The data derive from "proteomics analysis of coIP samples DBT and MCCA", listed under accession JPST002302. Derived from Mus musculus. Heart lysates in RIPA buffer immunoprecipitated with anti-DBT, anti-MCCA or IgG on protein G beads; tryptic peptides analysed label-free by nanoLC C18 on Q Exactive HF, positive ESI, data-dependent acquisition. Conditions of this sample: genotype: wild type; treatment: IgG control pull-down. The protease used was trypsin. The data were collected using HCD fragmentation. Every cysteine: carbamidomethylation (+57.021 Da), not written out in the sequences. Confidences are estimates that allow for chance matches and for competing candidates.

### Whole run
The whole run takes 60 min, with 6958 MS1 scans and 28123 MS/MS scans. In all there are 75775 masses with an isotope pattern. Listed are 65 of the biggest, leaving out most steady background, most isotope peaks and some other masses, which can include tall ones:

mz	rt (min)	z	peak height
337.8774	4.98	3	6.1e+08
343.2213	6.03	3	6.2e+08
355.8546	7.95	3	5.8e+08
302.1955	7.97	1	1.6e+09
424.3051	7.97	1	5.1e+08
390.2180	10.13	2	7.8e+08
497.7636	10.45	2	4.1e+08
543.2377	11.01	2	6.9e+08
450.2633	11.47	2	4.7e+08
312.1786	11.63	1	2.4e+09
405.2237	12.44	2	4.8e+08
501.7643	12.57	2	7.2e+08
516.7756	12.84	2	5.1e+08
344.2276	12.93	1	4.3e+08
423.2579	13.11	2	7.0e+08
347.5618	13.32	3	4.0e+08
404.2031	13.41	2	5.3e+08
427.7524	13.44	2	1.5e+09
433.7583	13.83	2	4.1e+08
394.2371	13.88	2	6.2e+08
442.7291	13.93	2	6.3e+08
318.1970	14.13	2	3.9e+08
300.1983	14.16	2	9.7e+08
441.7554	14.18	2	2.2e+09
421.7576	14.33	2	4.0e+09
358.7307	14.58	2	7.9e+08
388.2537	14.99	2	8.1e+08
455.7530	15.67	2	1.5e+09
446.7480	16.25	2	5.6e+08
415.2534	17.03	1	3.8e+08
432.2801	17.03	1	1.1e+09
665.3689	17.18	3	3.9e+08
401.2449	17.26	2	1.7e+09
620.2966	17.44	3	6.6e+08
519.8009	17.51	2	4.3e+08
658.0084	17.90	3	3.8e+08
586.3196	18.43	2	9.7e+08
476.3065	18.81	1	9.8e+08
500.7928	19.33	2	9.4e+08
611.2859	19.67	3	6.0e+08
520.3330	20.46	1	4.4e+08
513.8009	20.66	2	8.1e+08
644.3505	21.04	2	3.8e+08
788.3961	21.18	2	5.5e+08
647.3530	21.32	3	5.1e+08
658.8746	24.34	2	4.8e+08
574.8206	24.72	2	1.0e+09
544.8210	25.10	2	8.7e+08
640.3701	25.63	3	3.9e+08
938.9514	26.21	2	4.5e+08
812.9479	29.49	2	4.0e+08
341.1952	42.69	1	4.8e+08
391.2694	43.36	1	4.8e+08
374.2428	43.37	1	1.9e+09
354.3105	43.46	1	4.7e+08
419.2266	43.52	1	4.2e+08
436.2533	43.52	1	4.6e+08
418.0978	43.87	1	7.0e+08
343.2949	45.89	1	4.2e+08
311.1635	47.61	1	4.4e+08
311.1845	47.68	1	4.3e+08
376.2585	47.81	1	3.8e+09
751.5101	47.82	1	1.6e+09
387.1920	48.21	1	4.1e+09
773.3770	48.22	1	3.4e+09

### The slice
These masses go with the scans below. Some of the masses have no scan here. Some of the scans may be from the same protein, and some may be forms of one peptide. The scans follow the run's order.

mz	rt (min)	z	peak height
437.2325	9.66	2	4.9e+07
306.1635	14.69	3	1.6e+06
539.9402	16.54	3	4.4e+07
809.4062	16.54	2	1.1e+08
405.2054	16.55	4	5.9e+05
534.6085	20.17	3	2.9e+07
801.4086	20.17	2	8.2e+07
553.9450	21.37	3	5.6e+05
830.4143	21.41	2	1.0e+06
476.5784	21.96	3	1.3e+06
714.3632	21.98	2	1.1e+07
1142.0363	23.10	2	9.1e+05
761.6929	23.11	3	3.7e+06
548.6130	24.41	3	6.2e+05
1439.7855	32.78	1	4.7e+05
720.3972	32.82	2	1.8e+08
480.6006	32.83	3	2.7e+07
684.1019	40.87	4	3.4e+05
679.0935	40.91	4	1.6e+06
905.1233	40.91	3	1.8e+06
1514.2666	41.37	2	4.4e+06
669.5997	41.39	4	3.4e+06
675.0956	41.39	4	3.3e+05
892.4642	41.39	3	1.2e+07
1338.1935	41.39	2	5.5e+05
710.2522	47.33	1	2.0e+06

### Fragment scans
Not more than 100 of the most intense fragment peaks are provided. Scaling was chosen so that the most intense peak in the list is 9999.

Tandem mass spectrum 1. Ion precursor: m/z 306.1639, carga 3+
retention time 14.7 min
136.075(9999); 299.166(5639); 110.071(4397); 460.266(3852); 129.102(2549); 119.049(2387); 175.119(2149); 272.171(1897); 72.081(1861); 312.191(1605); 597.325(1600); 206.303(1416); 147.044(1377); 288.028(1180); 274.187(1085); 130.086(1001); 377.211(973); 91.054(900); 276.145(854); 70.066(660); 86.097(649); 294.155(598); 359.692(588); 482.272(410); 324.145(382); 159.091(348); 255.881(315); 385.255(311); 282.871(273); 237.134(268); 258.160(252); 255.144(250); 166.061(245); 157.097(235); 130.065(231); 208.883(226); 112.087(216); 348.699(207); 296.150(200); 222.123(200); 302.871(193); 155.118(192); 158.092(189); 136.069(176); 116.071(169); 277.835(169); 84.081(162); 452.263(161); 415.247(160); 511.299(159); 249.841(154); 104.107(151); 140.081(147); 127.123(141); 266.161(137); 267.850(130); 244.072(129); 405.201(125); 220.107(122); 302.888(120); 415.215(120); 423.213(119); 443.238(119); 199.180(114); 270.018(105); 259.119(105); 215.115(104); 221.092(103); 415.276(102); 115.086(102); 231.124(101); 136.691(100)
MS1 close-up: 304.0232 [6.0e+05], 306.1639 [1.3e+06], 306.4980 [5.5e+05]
Marked peaks: imm V 72.081, imm H 110.071, imm R-NH3 112.087, internal GV-CO 129.102, imm Y 136.075, internal GV 157.097, y1-NH3 158.092, imm W 159.091, y1 175.119, b4-H2O++ 220.107, b2 221.092, y3-NH3++ 222.123, internal VH 237.134, y2 274.187, internal GVH 294.155, internal HW-CO 296.150, y4++ 299.166, internal HW 324.145, y5++ 348.699, y6++ 377.211, internal VHW 423.213, y3-NH3 443.238, y3 460.266, y4 597.325
First choice: YGVHWVR - 99%
Source protein: Igh protein (Igh, Q5U472)

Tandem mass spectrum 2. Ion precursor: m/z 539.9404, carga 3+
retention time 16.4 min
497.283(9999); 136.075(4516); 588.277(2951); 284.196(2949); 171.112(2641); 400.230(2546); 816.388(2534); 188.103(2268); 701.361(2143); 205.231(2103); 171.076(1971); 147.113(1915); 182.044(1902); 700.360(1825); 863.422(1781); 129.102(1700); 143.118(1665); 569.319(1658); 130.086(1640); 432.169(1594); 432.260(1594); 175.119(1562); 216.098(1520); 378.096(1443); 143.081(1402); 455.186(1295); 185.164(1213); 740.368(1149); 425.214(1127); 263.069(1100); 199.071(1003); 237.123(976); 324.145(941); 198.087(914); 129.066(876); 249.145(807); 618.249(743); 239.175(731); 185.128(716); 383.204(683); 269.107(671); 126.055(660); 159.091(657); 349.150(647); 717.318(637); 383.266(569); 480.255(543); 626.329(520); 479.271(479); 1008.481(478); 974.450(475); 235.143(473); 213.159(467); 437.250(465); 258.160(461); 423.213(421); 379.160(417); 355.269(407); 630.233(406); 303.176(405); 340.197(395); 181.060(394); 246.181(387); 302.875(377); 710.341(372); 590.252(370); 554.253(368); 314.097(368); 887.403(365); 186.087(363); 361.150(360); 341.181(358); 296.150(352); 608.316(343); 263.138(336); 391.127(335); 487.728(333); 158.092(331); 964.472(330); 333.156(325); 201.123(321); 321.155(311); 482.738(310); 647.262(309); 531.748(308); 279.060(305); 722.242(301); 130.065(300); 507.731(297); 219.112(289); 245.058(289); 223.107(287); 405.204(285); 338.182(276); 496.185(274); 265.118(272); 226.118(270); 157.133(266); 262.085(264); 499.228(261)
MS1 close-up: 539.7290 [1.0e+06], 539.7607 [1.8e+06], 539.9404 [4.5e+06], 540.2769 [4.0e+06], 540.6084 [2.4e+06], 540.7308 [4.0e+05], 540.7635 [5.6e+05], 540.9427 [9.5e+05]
Marked peaks: imm Y 136.075, a2 143.118, y1-NH3 158.092, b2 171.112, y1 175.119, internal PGA 226.118, y5++ 249.145, b3 284.196, y3 303.176, internal YGQ 349.150, a4 355.269, y4-NH3 383.204, b4 383.266, internal M[+15.9949]NE 391.127, y4 400.230, y5-NH3 480.255, internal YGQM[+15.9949] 496.185, y5 497.283, y9-H2O++ 499.228, y6-H2O 608.316, y6 626.329, y7 740.368, y8 887.403, y10-CH4SO 1008.481
First choice: VALVYGQM[+15.9949]NEPPGAR - 99%
Source protein: ATP synthase F(1) complex catalytic subunit beta, mitochondrial (Atp5f1b, P56480)

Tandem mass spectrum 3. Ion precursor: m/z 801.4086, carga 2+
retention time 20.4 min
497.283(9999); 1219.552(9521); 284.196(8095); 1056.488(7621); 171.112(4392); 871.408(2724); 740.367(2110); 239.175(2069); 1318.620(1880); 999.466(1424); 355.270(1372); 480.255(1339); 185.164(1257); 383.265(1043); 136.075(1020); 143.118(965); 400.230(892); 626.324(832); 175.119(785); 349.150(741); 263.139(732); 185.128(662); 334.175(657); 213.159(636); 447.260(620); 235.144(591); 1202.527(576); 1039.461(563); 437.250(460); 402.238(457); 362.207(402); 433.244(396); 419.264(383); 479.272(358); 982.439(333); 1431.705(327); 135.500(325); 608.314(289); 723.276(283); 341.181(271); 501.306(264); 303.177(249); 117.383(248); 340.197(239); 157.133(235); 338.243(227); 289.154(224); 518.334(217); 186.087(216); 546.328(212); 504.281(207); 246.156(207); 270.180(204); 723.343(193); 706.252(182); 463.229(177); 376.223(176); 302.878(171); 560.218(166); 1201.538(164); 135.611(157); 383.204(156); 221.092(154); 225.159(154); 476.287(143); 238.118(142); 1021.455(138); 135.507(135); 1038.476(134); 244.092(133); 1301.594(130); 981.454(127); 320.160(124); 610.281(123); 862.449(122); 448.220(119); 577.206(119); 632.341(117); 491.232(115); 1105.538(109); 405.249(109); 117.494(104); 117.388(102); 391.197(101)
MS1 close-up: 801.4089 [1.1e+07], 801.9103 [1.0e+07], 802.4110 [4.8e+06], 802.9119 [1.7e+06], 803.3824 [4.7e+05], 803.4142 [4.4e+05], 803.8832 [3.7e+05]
Relative to scan 2, this peptide measures about 16.00 Da lighter. The peaks in common include scan 2's b3, b4, y1, y3, y4, y5, y6 and y7. Moved by the same mass: that scan's y8 to 871.408.
Marked peaks: imm Y 136.075, a2 143.118, internal AL-CO 157.133, b2 171.112, y1 175.119, internal AL 185.128, internal LV-CO 185.164, internal GQ 186.087, internal LV 213.159, internal YG 221.092, internal VY-CO 235.144, internal NE 244.092, y2 246.156, internal VY 263.139, b3 284.196, y3 303.177, internal VYG 320.160, internal YGQ 349.150, a4 355.270, internal LVY 376.223, y4-NH3 383.204, b4 383.265, y4 400.230, internal LVYG 433.244, internal ALVY 447.260, internal VYGQ 448.220, y5-NH3 480.255, y9-H2O++ 491.232, y5 497.283, a5 518.334, b5 546.328, y6-H2O 608.314, y11++ 610.281, y6 626.324, y7-NH3 723.343, y7 740.367, b8 862.449, y8 871.408, y9-H2O 981.454, y9-NH3 982.439, y9 999.466, y10-H2O 1038.476, y10-NH3 1039.461, y10 1056.488, b10 1105.538, y11-H2O 1201.538, y11-NH3 1202.527, y11 1219.552, y12-NH3 1301.594, y12 1318.620, y13 1431.705
First choice: VALVYGQMNEPPGAR - 99%
Source protein: ATP synthase F(1) complex catalytic subunit beta, mitochondrial (Atp5f1b, P56480)

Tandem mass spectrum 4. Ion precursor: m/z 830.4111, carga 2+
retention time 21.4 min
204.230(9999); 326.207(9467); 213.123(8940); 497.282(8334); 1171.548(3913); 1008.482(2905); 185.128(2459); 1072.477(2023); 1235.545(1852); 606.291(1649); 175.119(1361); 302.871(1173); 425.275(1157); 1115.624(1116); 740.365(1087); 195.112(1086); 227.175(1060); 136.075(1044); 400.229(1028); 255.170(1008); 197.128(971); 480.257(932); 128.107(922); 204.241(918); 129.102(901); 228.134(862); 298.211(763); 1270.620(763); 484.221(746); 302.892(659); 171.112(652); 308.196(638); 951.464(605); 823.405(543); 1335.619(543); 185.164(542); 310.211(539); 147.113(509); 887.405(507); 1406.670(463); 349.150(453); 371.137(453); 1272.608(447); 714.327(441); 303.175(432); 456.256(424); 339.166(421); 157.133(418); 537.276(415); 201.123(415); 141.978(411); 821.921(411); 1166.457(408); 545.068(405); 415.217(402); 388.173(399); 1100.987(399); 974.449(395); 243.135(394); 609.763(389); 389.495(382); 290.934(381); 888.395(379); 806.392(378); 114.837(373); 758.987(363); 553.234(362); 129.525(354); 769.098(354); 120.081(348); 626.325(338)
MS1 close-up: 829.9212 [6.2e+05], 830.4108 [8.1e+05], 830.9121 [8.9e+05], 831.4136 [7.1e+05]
Relative to scan 2, this peptide measures about 42.01 Da heavier. The peaks in common include scan 2's y1, y3, y4, y5, y6, y7 and y8. Shifted by that mass: scan 2's b2 to 213.123, b3 to 326.207, b4 to 425.275.
Marked peaks: imm Y 136.075, y1 175.119, a2 185.128, b2-H2O 195.112, b2 213.123, a3 298.211, y3 303.175, b3-H2O 308.196, b3 326.207, internal YGQ 349.150, y4 400.229, b4 425.275, y5-NH3 480.257, y5 497.282, y11-NH3++ 609.763, y6 626.325, y7 740.365, y8-CH4SO 823.405, y8 887.405, y9-CH4SO 951.464, y10-CH4SO 1008.482, y10 1072.477, y11-CH4SO 1171.548, y11 1235.545, y12-CH4SO 1270.620
First choice: [+42.0106]-VALVYGQM[+15.9949]NEPPGAR - 85%; or something unlisted - 15%
Source protein: ATP synthase F(1) complex catalytic subunit beta, mitochondrial (Atp5f1b, P56480)

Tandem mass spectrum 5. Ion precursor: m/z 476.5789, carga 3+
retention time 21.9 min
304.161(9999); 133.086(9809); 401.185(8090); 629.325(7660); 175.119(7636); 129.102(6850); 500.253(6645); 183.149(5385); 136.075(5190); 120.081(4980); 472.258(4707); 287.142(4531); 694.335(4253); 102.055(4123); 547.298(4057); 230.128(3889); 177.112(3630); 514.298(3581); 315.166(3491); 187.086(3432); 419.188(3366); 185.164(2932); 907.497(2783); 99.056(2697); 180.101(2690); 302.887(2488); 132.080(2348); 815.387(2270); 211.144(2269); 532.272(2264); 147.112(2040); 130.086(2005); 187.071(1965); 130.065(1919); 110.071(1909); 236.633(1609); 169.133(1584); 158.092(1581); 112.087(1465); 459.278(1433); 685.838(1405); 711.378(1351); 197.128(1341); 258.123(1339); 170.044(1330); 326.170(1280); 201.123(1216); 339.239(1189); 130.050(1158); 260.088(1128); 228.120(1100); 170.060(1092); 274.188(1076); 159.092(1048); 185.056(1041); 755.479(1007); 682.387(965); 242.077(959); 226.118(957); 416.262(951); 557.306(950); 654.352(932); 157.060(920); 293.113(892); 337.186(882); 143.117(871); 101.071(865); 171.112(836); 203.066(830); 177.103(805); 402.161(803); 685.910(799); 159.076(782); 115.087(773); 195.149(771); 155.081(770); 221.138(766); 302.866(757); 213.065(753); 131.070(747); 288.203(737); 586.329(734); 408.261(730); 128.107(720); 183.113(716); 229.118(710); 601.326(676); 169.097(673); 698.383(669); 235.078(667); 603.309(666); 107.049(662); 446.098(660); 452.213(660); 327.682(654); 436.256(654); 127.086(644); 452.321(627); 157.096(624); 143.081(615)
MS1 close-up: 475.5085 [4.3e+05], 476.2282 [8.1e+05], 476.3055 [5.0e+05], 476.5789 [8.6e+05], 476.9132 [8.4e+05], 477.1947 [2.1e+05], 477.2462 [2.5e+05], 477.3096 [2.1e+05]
Marked peaks: imm E 102.055, imm R-NH3 112.087, a1 128.107, y1-NH3 158.092, y1 175.119, y4-NH3++ 258.123, b2 287.142, y2 304.161, y5++ 315.166, internal PID 326.170, b3 401.185, y3-NH3 402.161, y3 419.188, a4 472.258, b4 500.253, y4 532.272, y5 629.325, y7 815.387
First choice: [+42.0106]-IMNVIGEPIDER - 85%; or something unlisted - 15%
Source protein: ATP synthase F(1) complex catalytic subunit beta, mitochondrial (Atp5f1b, P56480)

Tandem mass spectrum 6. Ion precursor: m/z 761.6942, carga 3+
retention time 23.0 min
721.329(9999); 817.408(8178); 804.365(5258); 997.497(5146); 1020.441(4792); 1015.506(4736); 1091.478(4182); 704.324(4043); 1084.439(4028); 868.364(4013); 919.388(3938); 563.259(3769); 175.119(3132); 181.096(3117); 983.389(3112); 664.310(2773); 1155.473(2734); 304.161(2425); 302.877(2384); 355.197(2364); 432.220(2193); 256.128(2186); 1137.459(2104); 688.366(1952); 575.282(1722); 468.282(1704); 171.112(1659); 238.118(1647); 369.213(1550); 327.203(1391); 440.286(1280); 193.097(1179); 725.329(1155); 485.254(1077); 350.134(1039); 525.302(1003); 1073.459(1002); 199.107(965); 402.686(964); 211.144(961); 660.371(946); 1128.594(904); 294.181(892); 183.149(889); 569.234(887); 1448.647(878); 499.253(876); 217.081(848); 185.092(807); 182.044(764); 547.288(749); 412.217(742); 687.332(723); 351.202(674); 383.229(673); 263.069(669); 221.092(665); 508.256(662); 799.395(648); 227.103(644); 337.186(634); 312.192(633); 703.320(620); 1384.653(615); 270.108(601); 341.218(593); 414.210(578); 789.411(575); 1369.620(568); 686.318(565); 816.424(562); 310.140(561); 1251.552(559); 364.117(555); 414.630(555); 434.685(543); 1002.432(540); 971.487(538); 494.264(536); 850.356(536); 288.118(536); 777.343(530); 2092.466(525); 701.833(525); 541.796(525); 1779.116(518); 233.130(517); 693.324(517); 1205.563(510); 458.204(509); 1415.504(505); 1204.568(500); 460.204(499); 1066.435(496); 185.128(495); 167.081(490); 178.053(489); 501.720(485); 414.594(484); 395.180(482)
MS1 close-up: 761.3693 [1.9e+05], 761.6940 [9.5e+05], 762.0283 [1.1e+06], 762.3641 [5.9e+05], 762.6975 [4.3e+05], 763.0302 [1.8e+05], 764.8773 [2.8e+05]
Marked peaks: internal PS-H2O 167.081, internal AV 171.112, y1 175.119, internal PT-H2O 181.096, a2 183.149, internal PS 185.092, internal LA 185.128, internal GY-CO 193.097, internal PT 199.107, b2 211.144, internal TD 217.081, internal GY 221.092, internal Q[+0.9840]P 227.103, internal PSA-H2O 238.118, internal PSA 256.128, internal DM[+15.9949] 263.069, internal ATD-H2O 270.108, internal ATD 288.118, internal PTL-H2O 294.181, y2 304.161, internal PTL 312.192, a4 341.218, internal GYQ[+0.9840] 350.134, b4-H2O 351.202, internal PSAV 355.197, internal TDM[+15.9949] 364.117, b4 369.213, internal PTLA 383.229, y7-CH4SO++ 402.686, internal PSAVG 412.217, y3-H2O 414.210, y3 432.220, y7++ 434.685, a5 440.286, b5 468.282, b6 525.302, y4 563.259, y10-H2O++ 569.234, internal PSAVGY 575.282, a7 660.371, y5 664.310, b7 688.366, y6-H2O 703.320, y6 721.329, a8 789.411, b8-H2O 799.395, y7-CH4SO 804.365, b8 817.408, y7-H2O 850.356, y7 868.364, y8-CH4SO 919.388, y8 983.389, b10-H2O 997.497, b10 1015.506, y9-CH4SO 1020.441, y9-H2O 1066.435, y9 1084.439, y10-CH4SO 1091.478, b11 1128.594, y10-H2O 1137.459, y10 1155.473, y11-CH4SO 1204.568, y11-CH4SO M+1 1205.563, y12 1369.620, y13-H2O 1448.647
First choice: IPSAVGYQ[+0.9840]PTLATDM[+15.9949]GTMQER - 98%
Source protein: ATP synthase F(1) complex catalytic subunit beta, mitochondrial (Atp5f1b, P56480)

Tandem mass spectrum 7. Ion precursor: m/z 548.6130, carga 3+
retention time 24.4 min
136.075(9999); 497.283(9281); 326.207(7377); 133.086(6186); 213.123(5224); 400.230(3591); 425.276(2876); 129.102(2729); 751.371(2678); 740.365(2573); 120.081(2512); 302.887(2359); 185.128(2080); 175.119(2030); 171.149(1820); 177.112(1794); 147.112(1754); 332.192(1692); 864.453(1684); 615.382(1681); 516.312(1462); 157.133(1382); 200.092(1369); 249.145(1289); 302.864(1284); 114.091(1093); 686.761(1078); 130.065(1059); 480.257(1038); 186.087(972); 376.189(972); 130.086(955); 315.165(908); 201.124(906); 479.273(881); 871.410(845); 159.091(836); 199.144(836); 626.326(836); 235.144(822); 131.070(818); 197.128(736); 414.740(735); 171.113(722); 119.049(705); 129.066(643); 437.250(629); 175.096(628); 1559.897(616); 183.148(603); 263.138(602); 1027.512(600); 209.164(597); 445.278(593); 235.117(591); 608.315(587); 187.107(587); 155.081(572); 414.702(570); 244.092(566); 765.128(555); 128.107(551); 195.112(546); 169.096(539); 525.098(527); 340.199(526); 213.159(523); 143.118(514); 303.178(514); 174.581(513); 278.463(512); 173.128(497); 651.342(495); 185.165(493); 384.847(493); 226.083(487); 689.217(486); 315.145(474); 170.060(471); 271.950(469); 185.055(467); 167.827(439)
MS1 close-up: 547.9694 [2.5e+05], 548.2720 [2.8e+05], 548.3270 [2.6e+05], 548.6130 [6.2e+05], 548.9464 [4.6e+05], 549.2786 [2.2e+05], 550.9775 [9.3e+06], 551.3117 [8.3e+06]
Compared with scan 4, this peptide measures about 15.99 Da lighter. Shared peaks include that scan's b3, b4, y1, y3, y4, y5, y6 and y7. Moved by the same mass: that scan's y8 to 871.410.
Marked peaks: a1 114.091, internal GA 129.066, imm Y 136.075, internal PG 155.081, y1 175.119, a2 185.128, internal LV-CO 185.165, internal GQ 186.087, b2-H2O 195.112, b2 213.123, internal LV 213.159, internal NE-H2O 226.083, internal VY-CO 235.144, internal NE 244.092, y5++ 249.145, internal VY 263.138, y3 303.178, b3 326.207, y4 400.230, b4 425.276, y5-NH3 480.257, y5 497.283, y6-H2O 608.315, y6 626.326, y7 740.365, y8 871.410
First choice: [+42.0106]-VALVYGQMNEPPGAR - 90%
Source protein: ATP synthase F(1) complex catalytic subunit beta, mitochondrial (Atp5f1b, P56480)

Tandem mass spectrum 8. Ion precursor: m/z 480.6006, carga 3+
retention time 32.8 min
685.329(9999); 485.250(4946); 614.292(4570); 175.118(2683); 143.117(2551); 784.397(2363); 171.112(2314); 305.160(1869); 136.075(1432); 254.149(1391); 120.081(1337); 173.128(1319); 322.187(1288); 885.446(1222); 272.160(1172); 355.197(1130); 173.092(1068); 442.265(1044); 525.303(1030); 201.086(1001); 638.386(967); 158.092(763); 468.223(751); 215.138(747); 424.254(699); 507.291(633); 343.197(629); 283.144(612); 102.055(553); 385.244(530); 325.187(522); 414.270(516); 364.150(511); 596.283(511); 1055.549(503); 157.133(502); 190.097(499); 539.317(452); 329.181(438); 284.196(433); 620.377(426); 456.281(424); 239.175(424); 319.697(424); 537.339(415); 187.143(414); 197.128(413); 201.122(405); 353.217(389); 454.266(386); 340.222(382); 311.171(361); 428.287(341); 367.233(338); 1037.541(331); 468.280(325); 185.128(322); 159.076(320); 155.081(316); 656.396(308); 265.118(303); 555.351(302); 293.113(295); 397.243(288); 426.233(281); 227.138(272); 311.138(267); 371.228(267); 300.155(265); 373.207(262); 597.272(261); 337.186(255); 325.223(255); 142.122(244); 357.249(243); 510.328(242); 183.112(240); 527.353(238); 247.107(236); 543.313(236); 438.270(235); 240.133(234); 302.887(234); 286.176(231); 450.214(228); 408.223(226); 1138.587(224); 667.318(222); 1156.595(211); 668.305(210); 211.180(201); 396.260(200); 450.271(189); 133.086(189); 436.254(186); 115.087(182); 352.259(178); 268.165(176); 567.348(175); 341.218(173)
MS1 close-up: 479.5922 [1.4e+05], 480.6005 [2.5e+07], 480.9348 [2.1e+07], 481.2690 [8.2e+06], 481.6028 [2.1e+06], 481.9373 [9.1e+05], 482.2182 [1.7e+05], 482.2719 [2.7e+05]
Marked peaks: imm E 102.055, imm F 120.081, imm Y 136.075, a2 143.117, internal AL-CO 157.133, y1-NH3 158.092, internal TG 159.076, b2 171.112, internal AE-CO 173.092, internal TV-CO 173.128, y1 175.118, internal TV-H2O 183.112, internal AL 185.128, internal LT-CO 187.143, internal LT-H2O 197.128, internal AE 201.086, internal TV 201.122, internal LT 215.138, internal LTG-H2O 254.149, internal EY-CO 265.118, internal ALT-H2O 268.165, internal LTG 272.160, internal YF-CO 283.144, b3 284.196, internal ALT 286.176, internal EY 293.113, internal VAE 300.155, y2-NH3 305.160, internal YF 311.138, y2 322.187, internal ALTG 343.197, a4 357.249, internal AEY 364.150, b4-H2O 367.233, internal GLTV 371.228, internal TGLT 373.207, b4 385.244, a5 414.270, b5-H2O 424.254, b5 442.265, y3-NH3 468.223, y3 485.250, a6 527.353, b6-H2O 537.339, b6 555.351, y4-H2O 596.283, y4 614.292, b7-H2O 638.386, b7 656.396, y5-H2O 667.318, y5-NH3 668.305, y5 685.329, y6 784.397, y7 885.446, y9-H2O 1037.541, y9 1055.549, y10-H2O 1138.587, y10 1156.595
First choice: VALTGLTVAEYFR - 99%
Source protein: ATP synthase F(1) complex catalytic subunit beta, mitochondrial (Atp5f1b, P56480)

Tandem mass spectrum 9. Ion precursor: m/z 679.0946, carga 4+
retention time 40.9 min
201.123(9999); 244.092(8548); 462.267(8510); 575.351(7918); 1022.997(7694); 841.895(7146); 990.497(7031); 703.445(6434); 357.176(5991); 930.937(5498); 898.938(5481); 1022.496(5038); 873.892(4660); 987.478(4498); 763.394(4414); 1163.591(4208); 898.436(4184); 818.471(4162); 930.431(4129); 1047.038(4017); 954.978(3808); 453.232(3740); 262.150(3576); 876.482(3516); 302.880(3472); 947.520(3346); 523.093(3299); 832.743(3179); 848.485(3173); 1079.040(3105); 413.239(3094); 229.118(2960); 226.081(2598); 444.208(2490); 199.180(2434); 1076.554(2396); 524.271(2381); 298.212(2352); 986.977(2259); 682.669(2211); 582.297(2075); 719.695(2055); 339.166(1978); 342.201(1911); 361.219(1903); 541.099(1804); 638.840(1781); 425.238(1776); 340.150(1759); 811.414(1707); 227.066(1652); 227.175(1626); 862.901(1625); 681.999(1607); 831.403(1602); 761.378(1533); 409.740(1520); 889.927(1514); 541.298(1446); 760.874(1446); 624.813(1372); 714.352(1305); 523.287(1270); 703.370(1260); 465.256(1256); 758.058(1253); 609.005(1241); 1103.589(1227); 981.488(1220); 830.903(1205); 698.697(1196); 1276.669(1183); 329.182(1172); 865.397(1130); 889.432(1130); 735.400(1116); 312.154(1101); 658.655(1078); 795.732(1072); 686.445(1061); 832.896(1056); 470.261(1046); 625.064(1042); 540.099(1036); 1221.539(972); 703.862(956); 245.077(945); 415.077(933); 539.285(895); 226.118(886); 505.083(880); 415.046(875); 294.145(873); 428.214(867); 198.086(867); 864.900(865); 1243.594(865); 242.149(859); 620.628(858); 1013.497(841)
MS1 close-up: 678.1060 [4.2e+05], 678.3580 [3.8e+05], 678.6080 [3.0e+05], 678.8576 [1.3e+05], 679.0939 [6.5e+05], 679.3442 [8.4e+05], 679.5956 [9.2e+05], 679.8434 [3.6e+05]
Marked peaks: b2 201.123, y2 262.150, internal IIA 298.212, b3-NH3 312.154, b3 329.182, internal DII 342.201, internal LQD 357.176, y3 361.219, y7++ 409.740, internal DIIA 413.239, b4 444.208, y4 462.267, y8-H2O++ 465.256, internal LQDI 470.261, b5-H2O 539.285, y5 575.351, y10++ 582.297, y16+++ 620.628, y11++ 638.840, y18+++ 681.999, y6 703.445, y12++ 714.352, y19+++ 719.695, y21+++ 795.732, y7 818.471, y15-CH4SO++ 841.895, y15++ 873.892, y16-CH4SO++ 898.436, y16-CH4SO++ M+1 898.938, y16++ 930.431, y16++ M+1 930.937, y8 947.520, y17-CH4SO++ 954.978, y17++ 986.977, y17++ M+1 987.478, y18-CH4SO++ 990.497, y18-H2O++ 1013.497, y18++ 1022.496, y18++ M+1 1022.997, y19-CH4SO++ 1047.038, y9 1076.554, y19++ 1079.040, y10 1163.591, y11 1276.669
First choice: SLQDIIAILGM[+15.9949]DELSEEDKLTVSR with a sodium ion in place of a proton (+21.982 Da); the site is not settled - 90%
Source protein: ATP synthase F(1) complex catalytic subunit beta, mitochondrial (Atp5f1b, P56480)

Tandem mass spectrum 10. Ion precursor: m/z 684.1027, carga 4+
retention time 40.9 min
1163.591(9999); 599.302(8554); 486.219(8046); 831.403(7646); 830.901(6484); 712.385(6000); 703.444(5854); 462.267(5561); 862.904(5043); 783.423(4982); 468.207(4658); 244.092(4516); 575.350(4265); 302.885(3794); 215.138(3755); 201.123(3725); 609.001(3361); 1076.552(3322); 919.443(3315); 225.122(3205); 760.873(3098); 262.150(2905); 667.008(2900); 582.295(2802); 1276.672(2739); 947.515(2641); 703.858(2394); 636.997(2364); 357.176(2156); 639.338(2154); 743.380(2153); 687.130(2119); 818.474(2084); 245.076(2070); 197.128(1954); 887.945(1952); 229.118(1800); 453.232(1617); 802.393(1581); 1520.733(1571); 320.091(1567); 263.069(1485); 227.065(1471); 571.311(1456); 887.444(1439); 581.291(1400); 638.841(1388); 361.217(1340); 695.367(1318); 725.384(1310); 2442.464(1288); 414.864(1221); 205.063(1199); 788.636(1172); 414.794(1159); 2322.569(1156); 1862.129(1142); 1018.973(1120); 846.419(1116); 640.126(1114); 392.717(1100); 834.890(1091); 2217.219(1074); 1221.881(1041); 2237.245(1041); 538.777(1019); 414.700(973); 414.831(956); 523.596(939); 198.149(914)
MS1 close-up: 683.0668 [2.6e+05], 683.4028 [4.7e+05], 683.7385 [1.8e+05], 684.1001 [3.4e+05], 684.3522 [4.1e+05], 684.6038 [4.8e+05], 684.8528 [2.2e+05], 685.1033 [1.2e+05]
Marked peaks: none
First choice: none found

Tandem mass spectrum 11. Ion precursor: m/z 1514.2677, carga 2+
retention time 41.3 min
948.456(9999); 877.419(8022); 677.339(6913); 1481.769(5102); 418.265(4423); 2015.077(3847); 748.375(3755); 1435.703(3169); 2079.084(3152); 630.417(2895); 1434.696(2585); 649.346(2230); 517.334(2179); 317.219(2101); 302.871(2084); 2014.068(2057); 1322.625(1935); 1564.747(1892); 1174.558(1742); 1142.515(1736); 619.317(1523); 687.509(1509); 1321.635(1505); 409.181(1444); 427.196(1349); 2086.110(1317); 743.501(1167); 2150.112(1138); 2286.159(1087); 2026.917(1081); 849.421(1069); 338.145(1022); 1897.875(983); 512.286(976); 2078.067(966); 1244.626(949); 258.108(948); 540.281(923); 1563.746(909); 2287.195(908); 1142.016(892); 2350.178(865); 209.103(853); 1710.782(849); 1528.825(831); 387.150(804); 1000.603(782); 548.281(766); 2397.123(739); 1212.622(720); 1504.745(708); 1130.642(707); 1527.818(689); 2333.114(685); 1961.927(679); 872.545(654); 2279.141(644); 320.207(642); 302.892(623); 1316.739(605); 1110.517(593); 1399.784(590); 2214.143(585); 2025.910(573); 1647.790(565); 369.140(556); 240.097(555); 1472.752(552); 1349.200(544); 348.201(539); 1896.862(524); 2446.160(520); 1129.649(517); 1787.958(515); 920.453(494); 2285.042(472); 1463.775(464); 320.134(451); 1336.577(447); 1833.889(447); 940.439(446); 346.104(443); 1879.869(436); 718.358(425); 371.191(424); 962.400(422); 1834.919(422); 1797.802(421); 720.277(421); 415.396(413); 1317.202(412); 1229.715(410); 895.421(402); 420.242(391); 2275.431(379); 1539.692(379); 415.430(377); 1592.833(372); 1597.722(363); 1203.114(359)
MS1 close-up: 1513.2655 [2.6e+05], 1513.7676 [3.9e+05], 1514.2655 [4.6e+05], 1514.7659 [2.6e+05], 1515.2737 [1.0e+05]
Marked peaks: internal HA 209.103, internal EQ-H2O 240.097, internal EQ 258.108, y3 317.219, internal HAE-H2O 320.134, internal HAE 338.145, internal PIH 348.201, internal EQE-H2O 369.140, internal QEI 371.191, internal EQE 387.150, internal HAEA 409.181, y4 418.265, b4-H2O 427.196, y5 517.334, b5-H2O 540.281, internal PIHAE 548.281, internal PIHAEA 619.317, y6 630.417, b6-H2O 677.339, y7 743.501, b7-H2O 748.375, y8 872.545, b8-H2O 877.419, b9-H2O 948.456, y9 1000.603, y10 1129.649, b11-H2O 1174.558, b13-H2O 1434.696, b13-H2O M+1 1435.703, b14-H2O 1563.746, b20 2285.042
First choice: Q[+0.9840]FAPIHAEAPEFIEMSVEQEILVTGIK - 80%; or something unlisted - 20%
Source protein: ATP synthase F(1) complex catalytic subunit beta, mitochondrial (Atp5f1b, P56480), if the peptide is right

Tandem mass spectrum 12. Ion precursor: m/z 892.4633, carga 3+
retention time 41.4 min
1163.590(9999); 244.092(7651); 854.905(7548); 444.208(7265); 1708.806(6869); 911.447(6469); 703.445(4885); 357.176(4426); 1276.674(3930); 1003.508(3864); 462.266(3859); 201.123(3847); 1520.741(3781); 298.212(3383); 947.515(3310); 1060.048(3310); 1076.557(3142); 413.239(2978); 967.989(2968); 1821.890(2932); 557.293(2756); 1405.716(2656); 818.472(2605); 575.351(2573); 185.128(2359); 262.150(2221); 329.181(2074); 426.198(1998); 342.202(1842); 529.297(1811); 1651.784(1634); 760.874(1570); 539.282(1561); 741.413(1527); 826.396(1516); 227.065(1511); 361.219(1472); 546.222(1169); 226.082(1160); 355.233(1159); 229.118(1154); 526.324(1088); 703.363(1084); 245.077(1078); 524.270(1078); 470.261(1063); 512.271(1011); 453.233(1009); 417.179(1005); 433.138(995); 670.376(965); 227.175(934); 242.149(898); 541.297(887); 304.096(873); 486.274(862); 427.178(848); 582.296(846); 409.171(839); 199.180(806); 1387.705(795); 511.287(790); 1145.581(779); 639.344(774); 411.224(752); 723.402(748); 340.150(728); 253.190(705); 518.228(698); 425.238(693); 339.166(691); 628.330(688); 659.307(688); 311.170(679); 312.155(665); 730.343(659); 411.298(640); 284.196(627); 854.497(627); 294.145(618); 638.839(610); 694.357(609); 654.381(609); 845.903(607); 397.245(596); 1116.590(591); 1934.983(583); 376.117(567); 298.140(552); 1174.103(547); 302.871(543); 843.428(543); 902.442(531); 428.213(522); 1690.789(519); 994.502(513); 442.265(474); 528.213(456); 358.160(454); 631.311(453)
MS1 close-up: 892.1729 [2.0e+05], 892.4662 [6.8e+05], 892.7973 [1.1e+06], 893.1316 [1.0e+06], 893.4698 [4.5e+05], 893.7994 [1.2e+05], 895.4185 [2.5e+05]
Relative to scan 9, this peptide measures about 37.98 Da lighter. The peaks in common include scan 9's y6, y7, y8, y9, y10, y10++, y11 and y11++. Moved by the same mass, divided by the ion's charge: that scan's y15++ to 854.905, y16++ to 911.447, y17++ to 967.989, y18++ to 1003.508, y19++ to 1060.048.
Marked peaks: internal IA 185.128, internal II-CO 199.180, b2 201.123, internal DE-H2O 227.065, internal II 227.175, internal DI 229.118, internal LQ 242.149, internal QD 244.092, internal DE 245.077, y2 262.150, internal ILG 284.196, internal IIA 298.212, internal GMD 304.096, b3-H2O 311.170, b3-NH3 312.155, b3 329.181, internal DEL-H2O 340.150, internal DII 342.202, internal AILG 355.233, internal LQD 357.176, internal DEL 358.160, y3 361.219, internal MDE 376.117, internal IIAI 411.298, internal DIIA 413.239, internal LGMD 417.179, b4-H2O 426.198, b4-NH3 427.178, internal GMDE 433.138, b4 444.208, y4 462.266, internal LQDI 470.261, a5 529.297, b5-H2O 539.282, b5 557.293, y5 575.351, y10++ 582.296, y11++ 638.839, y11++ M+1 639.344, b6 670.376, y12-H2O++ 694.357, y12++ 703.363, y6 703.445, b7-H2O 723.402, b7 741.413, y13++ 760.874, y7 818.472, y14++ 826.396, y15-H2O++ 845.903, b8 854.497, y15++ 854.905, y16-H2O++ 902.442, y16++ 911.447, y8 947.515, y17++ 967.989, y18-H2O++ 994.502, y18++ 1003.508, y19++ 1060.048, y9 1076.557, y20++ 1116.590, y10-H2O 1145.581, y10 1163.590, y21++ 1174.103, y11 1276.674, y12-H2O 1387.705, y12 1405.716, y13 1520.741, y14 1651.784, y15-H2O 1690.789, y15 1708.806, y16 1821.890, y17 1934.983
First choice: SLQDIIAILGMDELSEEDKLTVSR - 99%
Source protein: ATP synthase F(1) complex catalytic subunit beta, mitochondrial (Atp5f1b, P56480)

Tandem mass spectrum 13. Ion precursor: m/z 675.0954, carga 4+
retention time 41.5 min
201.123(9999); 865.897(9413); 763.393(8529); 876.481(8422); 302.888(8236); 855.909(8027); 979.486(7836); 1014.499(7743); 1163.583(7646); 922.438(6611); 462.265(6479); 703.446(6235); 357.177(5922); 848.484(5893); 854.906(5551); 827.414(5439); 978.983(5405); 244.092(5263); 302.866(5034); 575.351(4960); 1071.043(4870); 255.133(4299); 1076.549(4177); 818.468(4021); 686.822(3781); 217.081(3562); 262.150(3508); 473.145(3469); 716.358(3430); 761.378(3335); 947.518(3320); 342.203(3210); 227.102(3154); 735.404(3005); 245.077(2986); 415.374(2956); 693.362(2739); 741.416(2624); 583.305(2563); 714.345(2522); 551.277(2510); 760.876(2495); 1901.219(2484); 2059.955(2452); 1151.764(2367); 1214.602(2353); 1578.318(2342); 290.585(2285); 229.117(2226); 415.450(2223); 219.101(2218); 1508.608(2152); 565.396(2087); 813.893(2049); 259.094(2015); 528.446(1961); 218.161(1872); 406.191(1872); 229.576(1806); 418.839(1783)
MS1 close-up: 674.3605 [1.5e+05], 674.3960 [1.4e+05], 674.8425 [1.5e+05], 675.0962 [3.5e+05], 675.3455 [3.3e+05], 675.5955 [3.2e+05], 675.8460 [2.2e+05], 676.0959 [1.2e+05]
Compared with scan 9, the neutral mass is about 16.00 Da lighter. Recurring here: that scan's y4, y5, y6, y7, y8, y9, y10 and y12++. Shifted by that mass, divided by the ion's charge: that scan's y15++ to 865.897, y16++ to 922.438, y17++ to 978.983, y18++ to 1014.499, y19++ to 1071.043.
Marked peaks: b2 201.123, y2 262.150, internal DII 342.203, internal LQD 357.177, y4 462.265, y5 575.351, y6 703.446, y12++ 714.345, b7 741.416, y7 818.468, y15++ 865.897, y16++ 922.438, y8 947.518, y17++ 978.983, y17++ M+1 979.486, y18++ 1014.499, y19++ 1071.043, y9 1076.549, y10 1163.583
First choice: SLQDIIAILGMDELSEEDKLTVSR and a sodium ion in place of a proton (+21.982 Da), position not fixed by the fragments - 90%
Source protein: ATP synthase F(1) complex catalytic subunit beta, mitochondrial (Atp5f1b, P56480)

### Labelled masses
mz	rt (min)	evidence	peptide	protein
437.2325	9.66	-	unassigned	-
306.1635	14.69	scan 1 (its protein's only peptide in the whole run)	YGVHWVR	Igh (rests on one peptide)
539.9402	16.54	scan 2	VALVYGQM[+15.9949]NEPPGAR	Atp5f1b
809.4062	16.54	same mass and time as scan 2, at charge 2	VALVYGQM[+15.9949]NEPPGAR	Atp5f1b
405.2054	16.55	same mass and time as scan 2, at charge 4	VALVYGQM[+15.9949]NEPPGAR	Atp5f1b
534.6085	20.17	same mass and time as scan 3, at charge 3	VALVYGQMNEPPGAR	Atp5f1b
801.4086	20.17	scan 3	VALVYGQMNEPPGAR	Atp5f1b
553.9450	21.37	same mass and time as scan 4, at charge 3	[+42.0106]-VALVYGQM[+15.9949]NEPPGAR	Atp5f1b
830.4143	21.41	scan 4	[+42.0106]-VALVYGQM[+15.9949]NEPPGAR	Atp5f1b
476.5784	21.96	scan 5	[+42.0106]-IMNVIGEPIDER	Atp5f1b
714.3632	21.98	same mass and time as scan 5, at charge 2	[+42.0106]-IMNVIGEPIDER	Atp5f1b
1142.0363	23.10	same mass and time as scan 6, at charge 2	IPSAVGYQ[+0.9840]PTLATDM[+15.9949]GTMQER	Atp5f1b
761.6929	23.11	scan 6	IPSAVGYQ[+0.9840]PTLATDM[+15.9949]GTMQER	Atp5f1b
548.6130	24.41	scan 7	[+42.0106]-VALVYGQMNEPPGAR	Atp5f1b
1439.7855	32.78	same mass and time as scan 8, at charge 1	VALTGLTVAEYFR	Atp5f1b
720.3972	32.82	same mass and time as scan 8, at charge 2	VALTGLTVAEYFR	Atp5f1b
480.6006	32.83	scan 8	VALTGLTVAEYFR	Atp5f1b
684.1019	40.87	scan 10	unassigned	-
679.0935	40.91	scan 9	SLQDIIAILGM[+15.9949]DELSEEDKLTVSR, carrying a sodium ion in place of a proton (+21.982 Da) at an undetermined site	Atp5f1b
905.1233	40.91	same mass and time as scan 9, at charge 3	SLQDIIAILGM[+15.9949]DELSEEDKLTVSR + a sodium ion in place of a proton (+21.982 Da) (site open)	Atp5f1b
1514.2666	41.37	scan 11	Q[+0.9840]FAPIHAEAPEFIEMSVEQEILVTGIK (uncertain)	Atp5f1b, if the peptide is right
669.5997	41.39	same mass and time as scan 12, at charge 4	SLQDIIAILGMDELSEEDKLTVSR	Atp5f1b
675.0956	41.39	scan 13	SLQDIIAILGMDELSEEDKLTVSR + a sodium ion in place of a proton (+21.982 Da) (site open)	Atp5f1b
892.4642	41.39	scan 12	SLQDIIAILGMDELSEEDKLTVSR	Atp5f1b
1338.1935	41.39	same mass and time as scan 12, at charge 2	SLQDIIAILGMDELSEEDKLTVSR	Atp5f1b
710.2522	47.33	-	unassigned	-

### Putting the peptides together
- Scans 2, 3, 4, 5, 6, 7, 8, 9, 12 and 13: 5 peptides of ATP synthase F(1) complex catalytic subunit beta, mitochondrial (Atp5f1b, P56480). These scans cover residues 144-155, 265-279, 282-294, 325-345 and 433-456 of its 529 residues. Scan 11 may belong here too.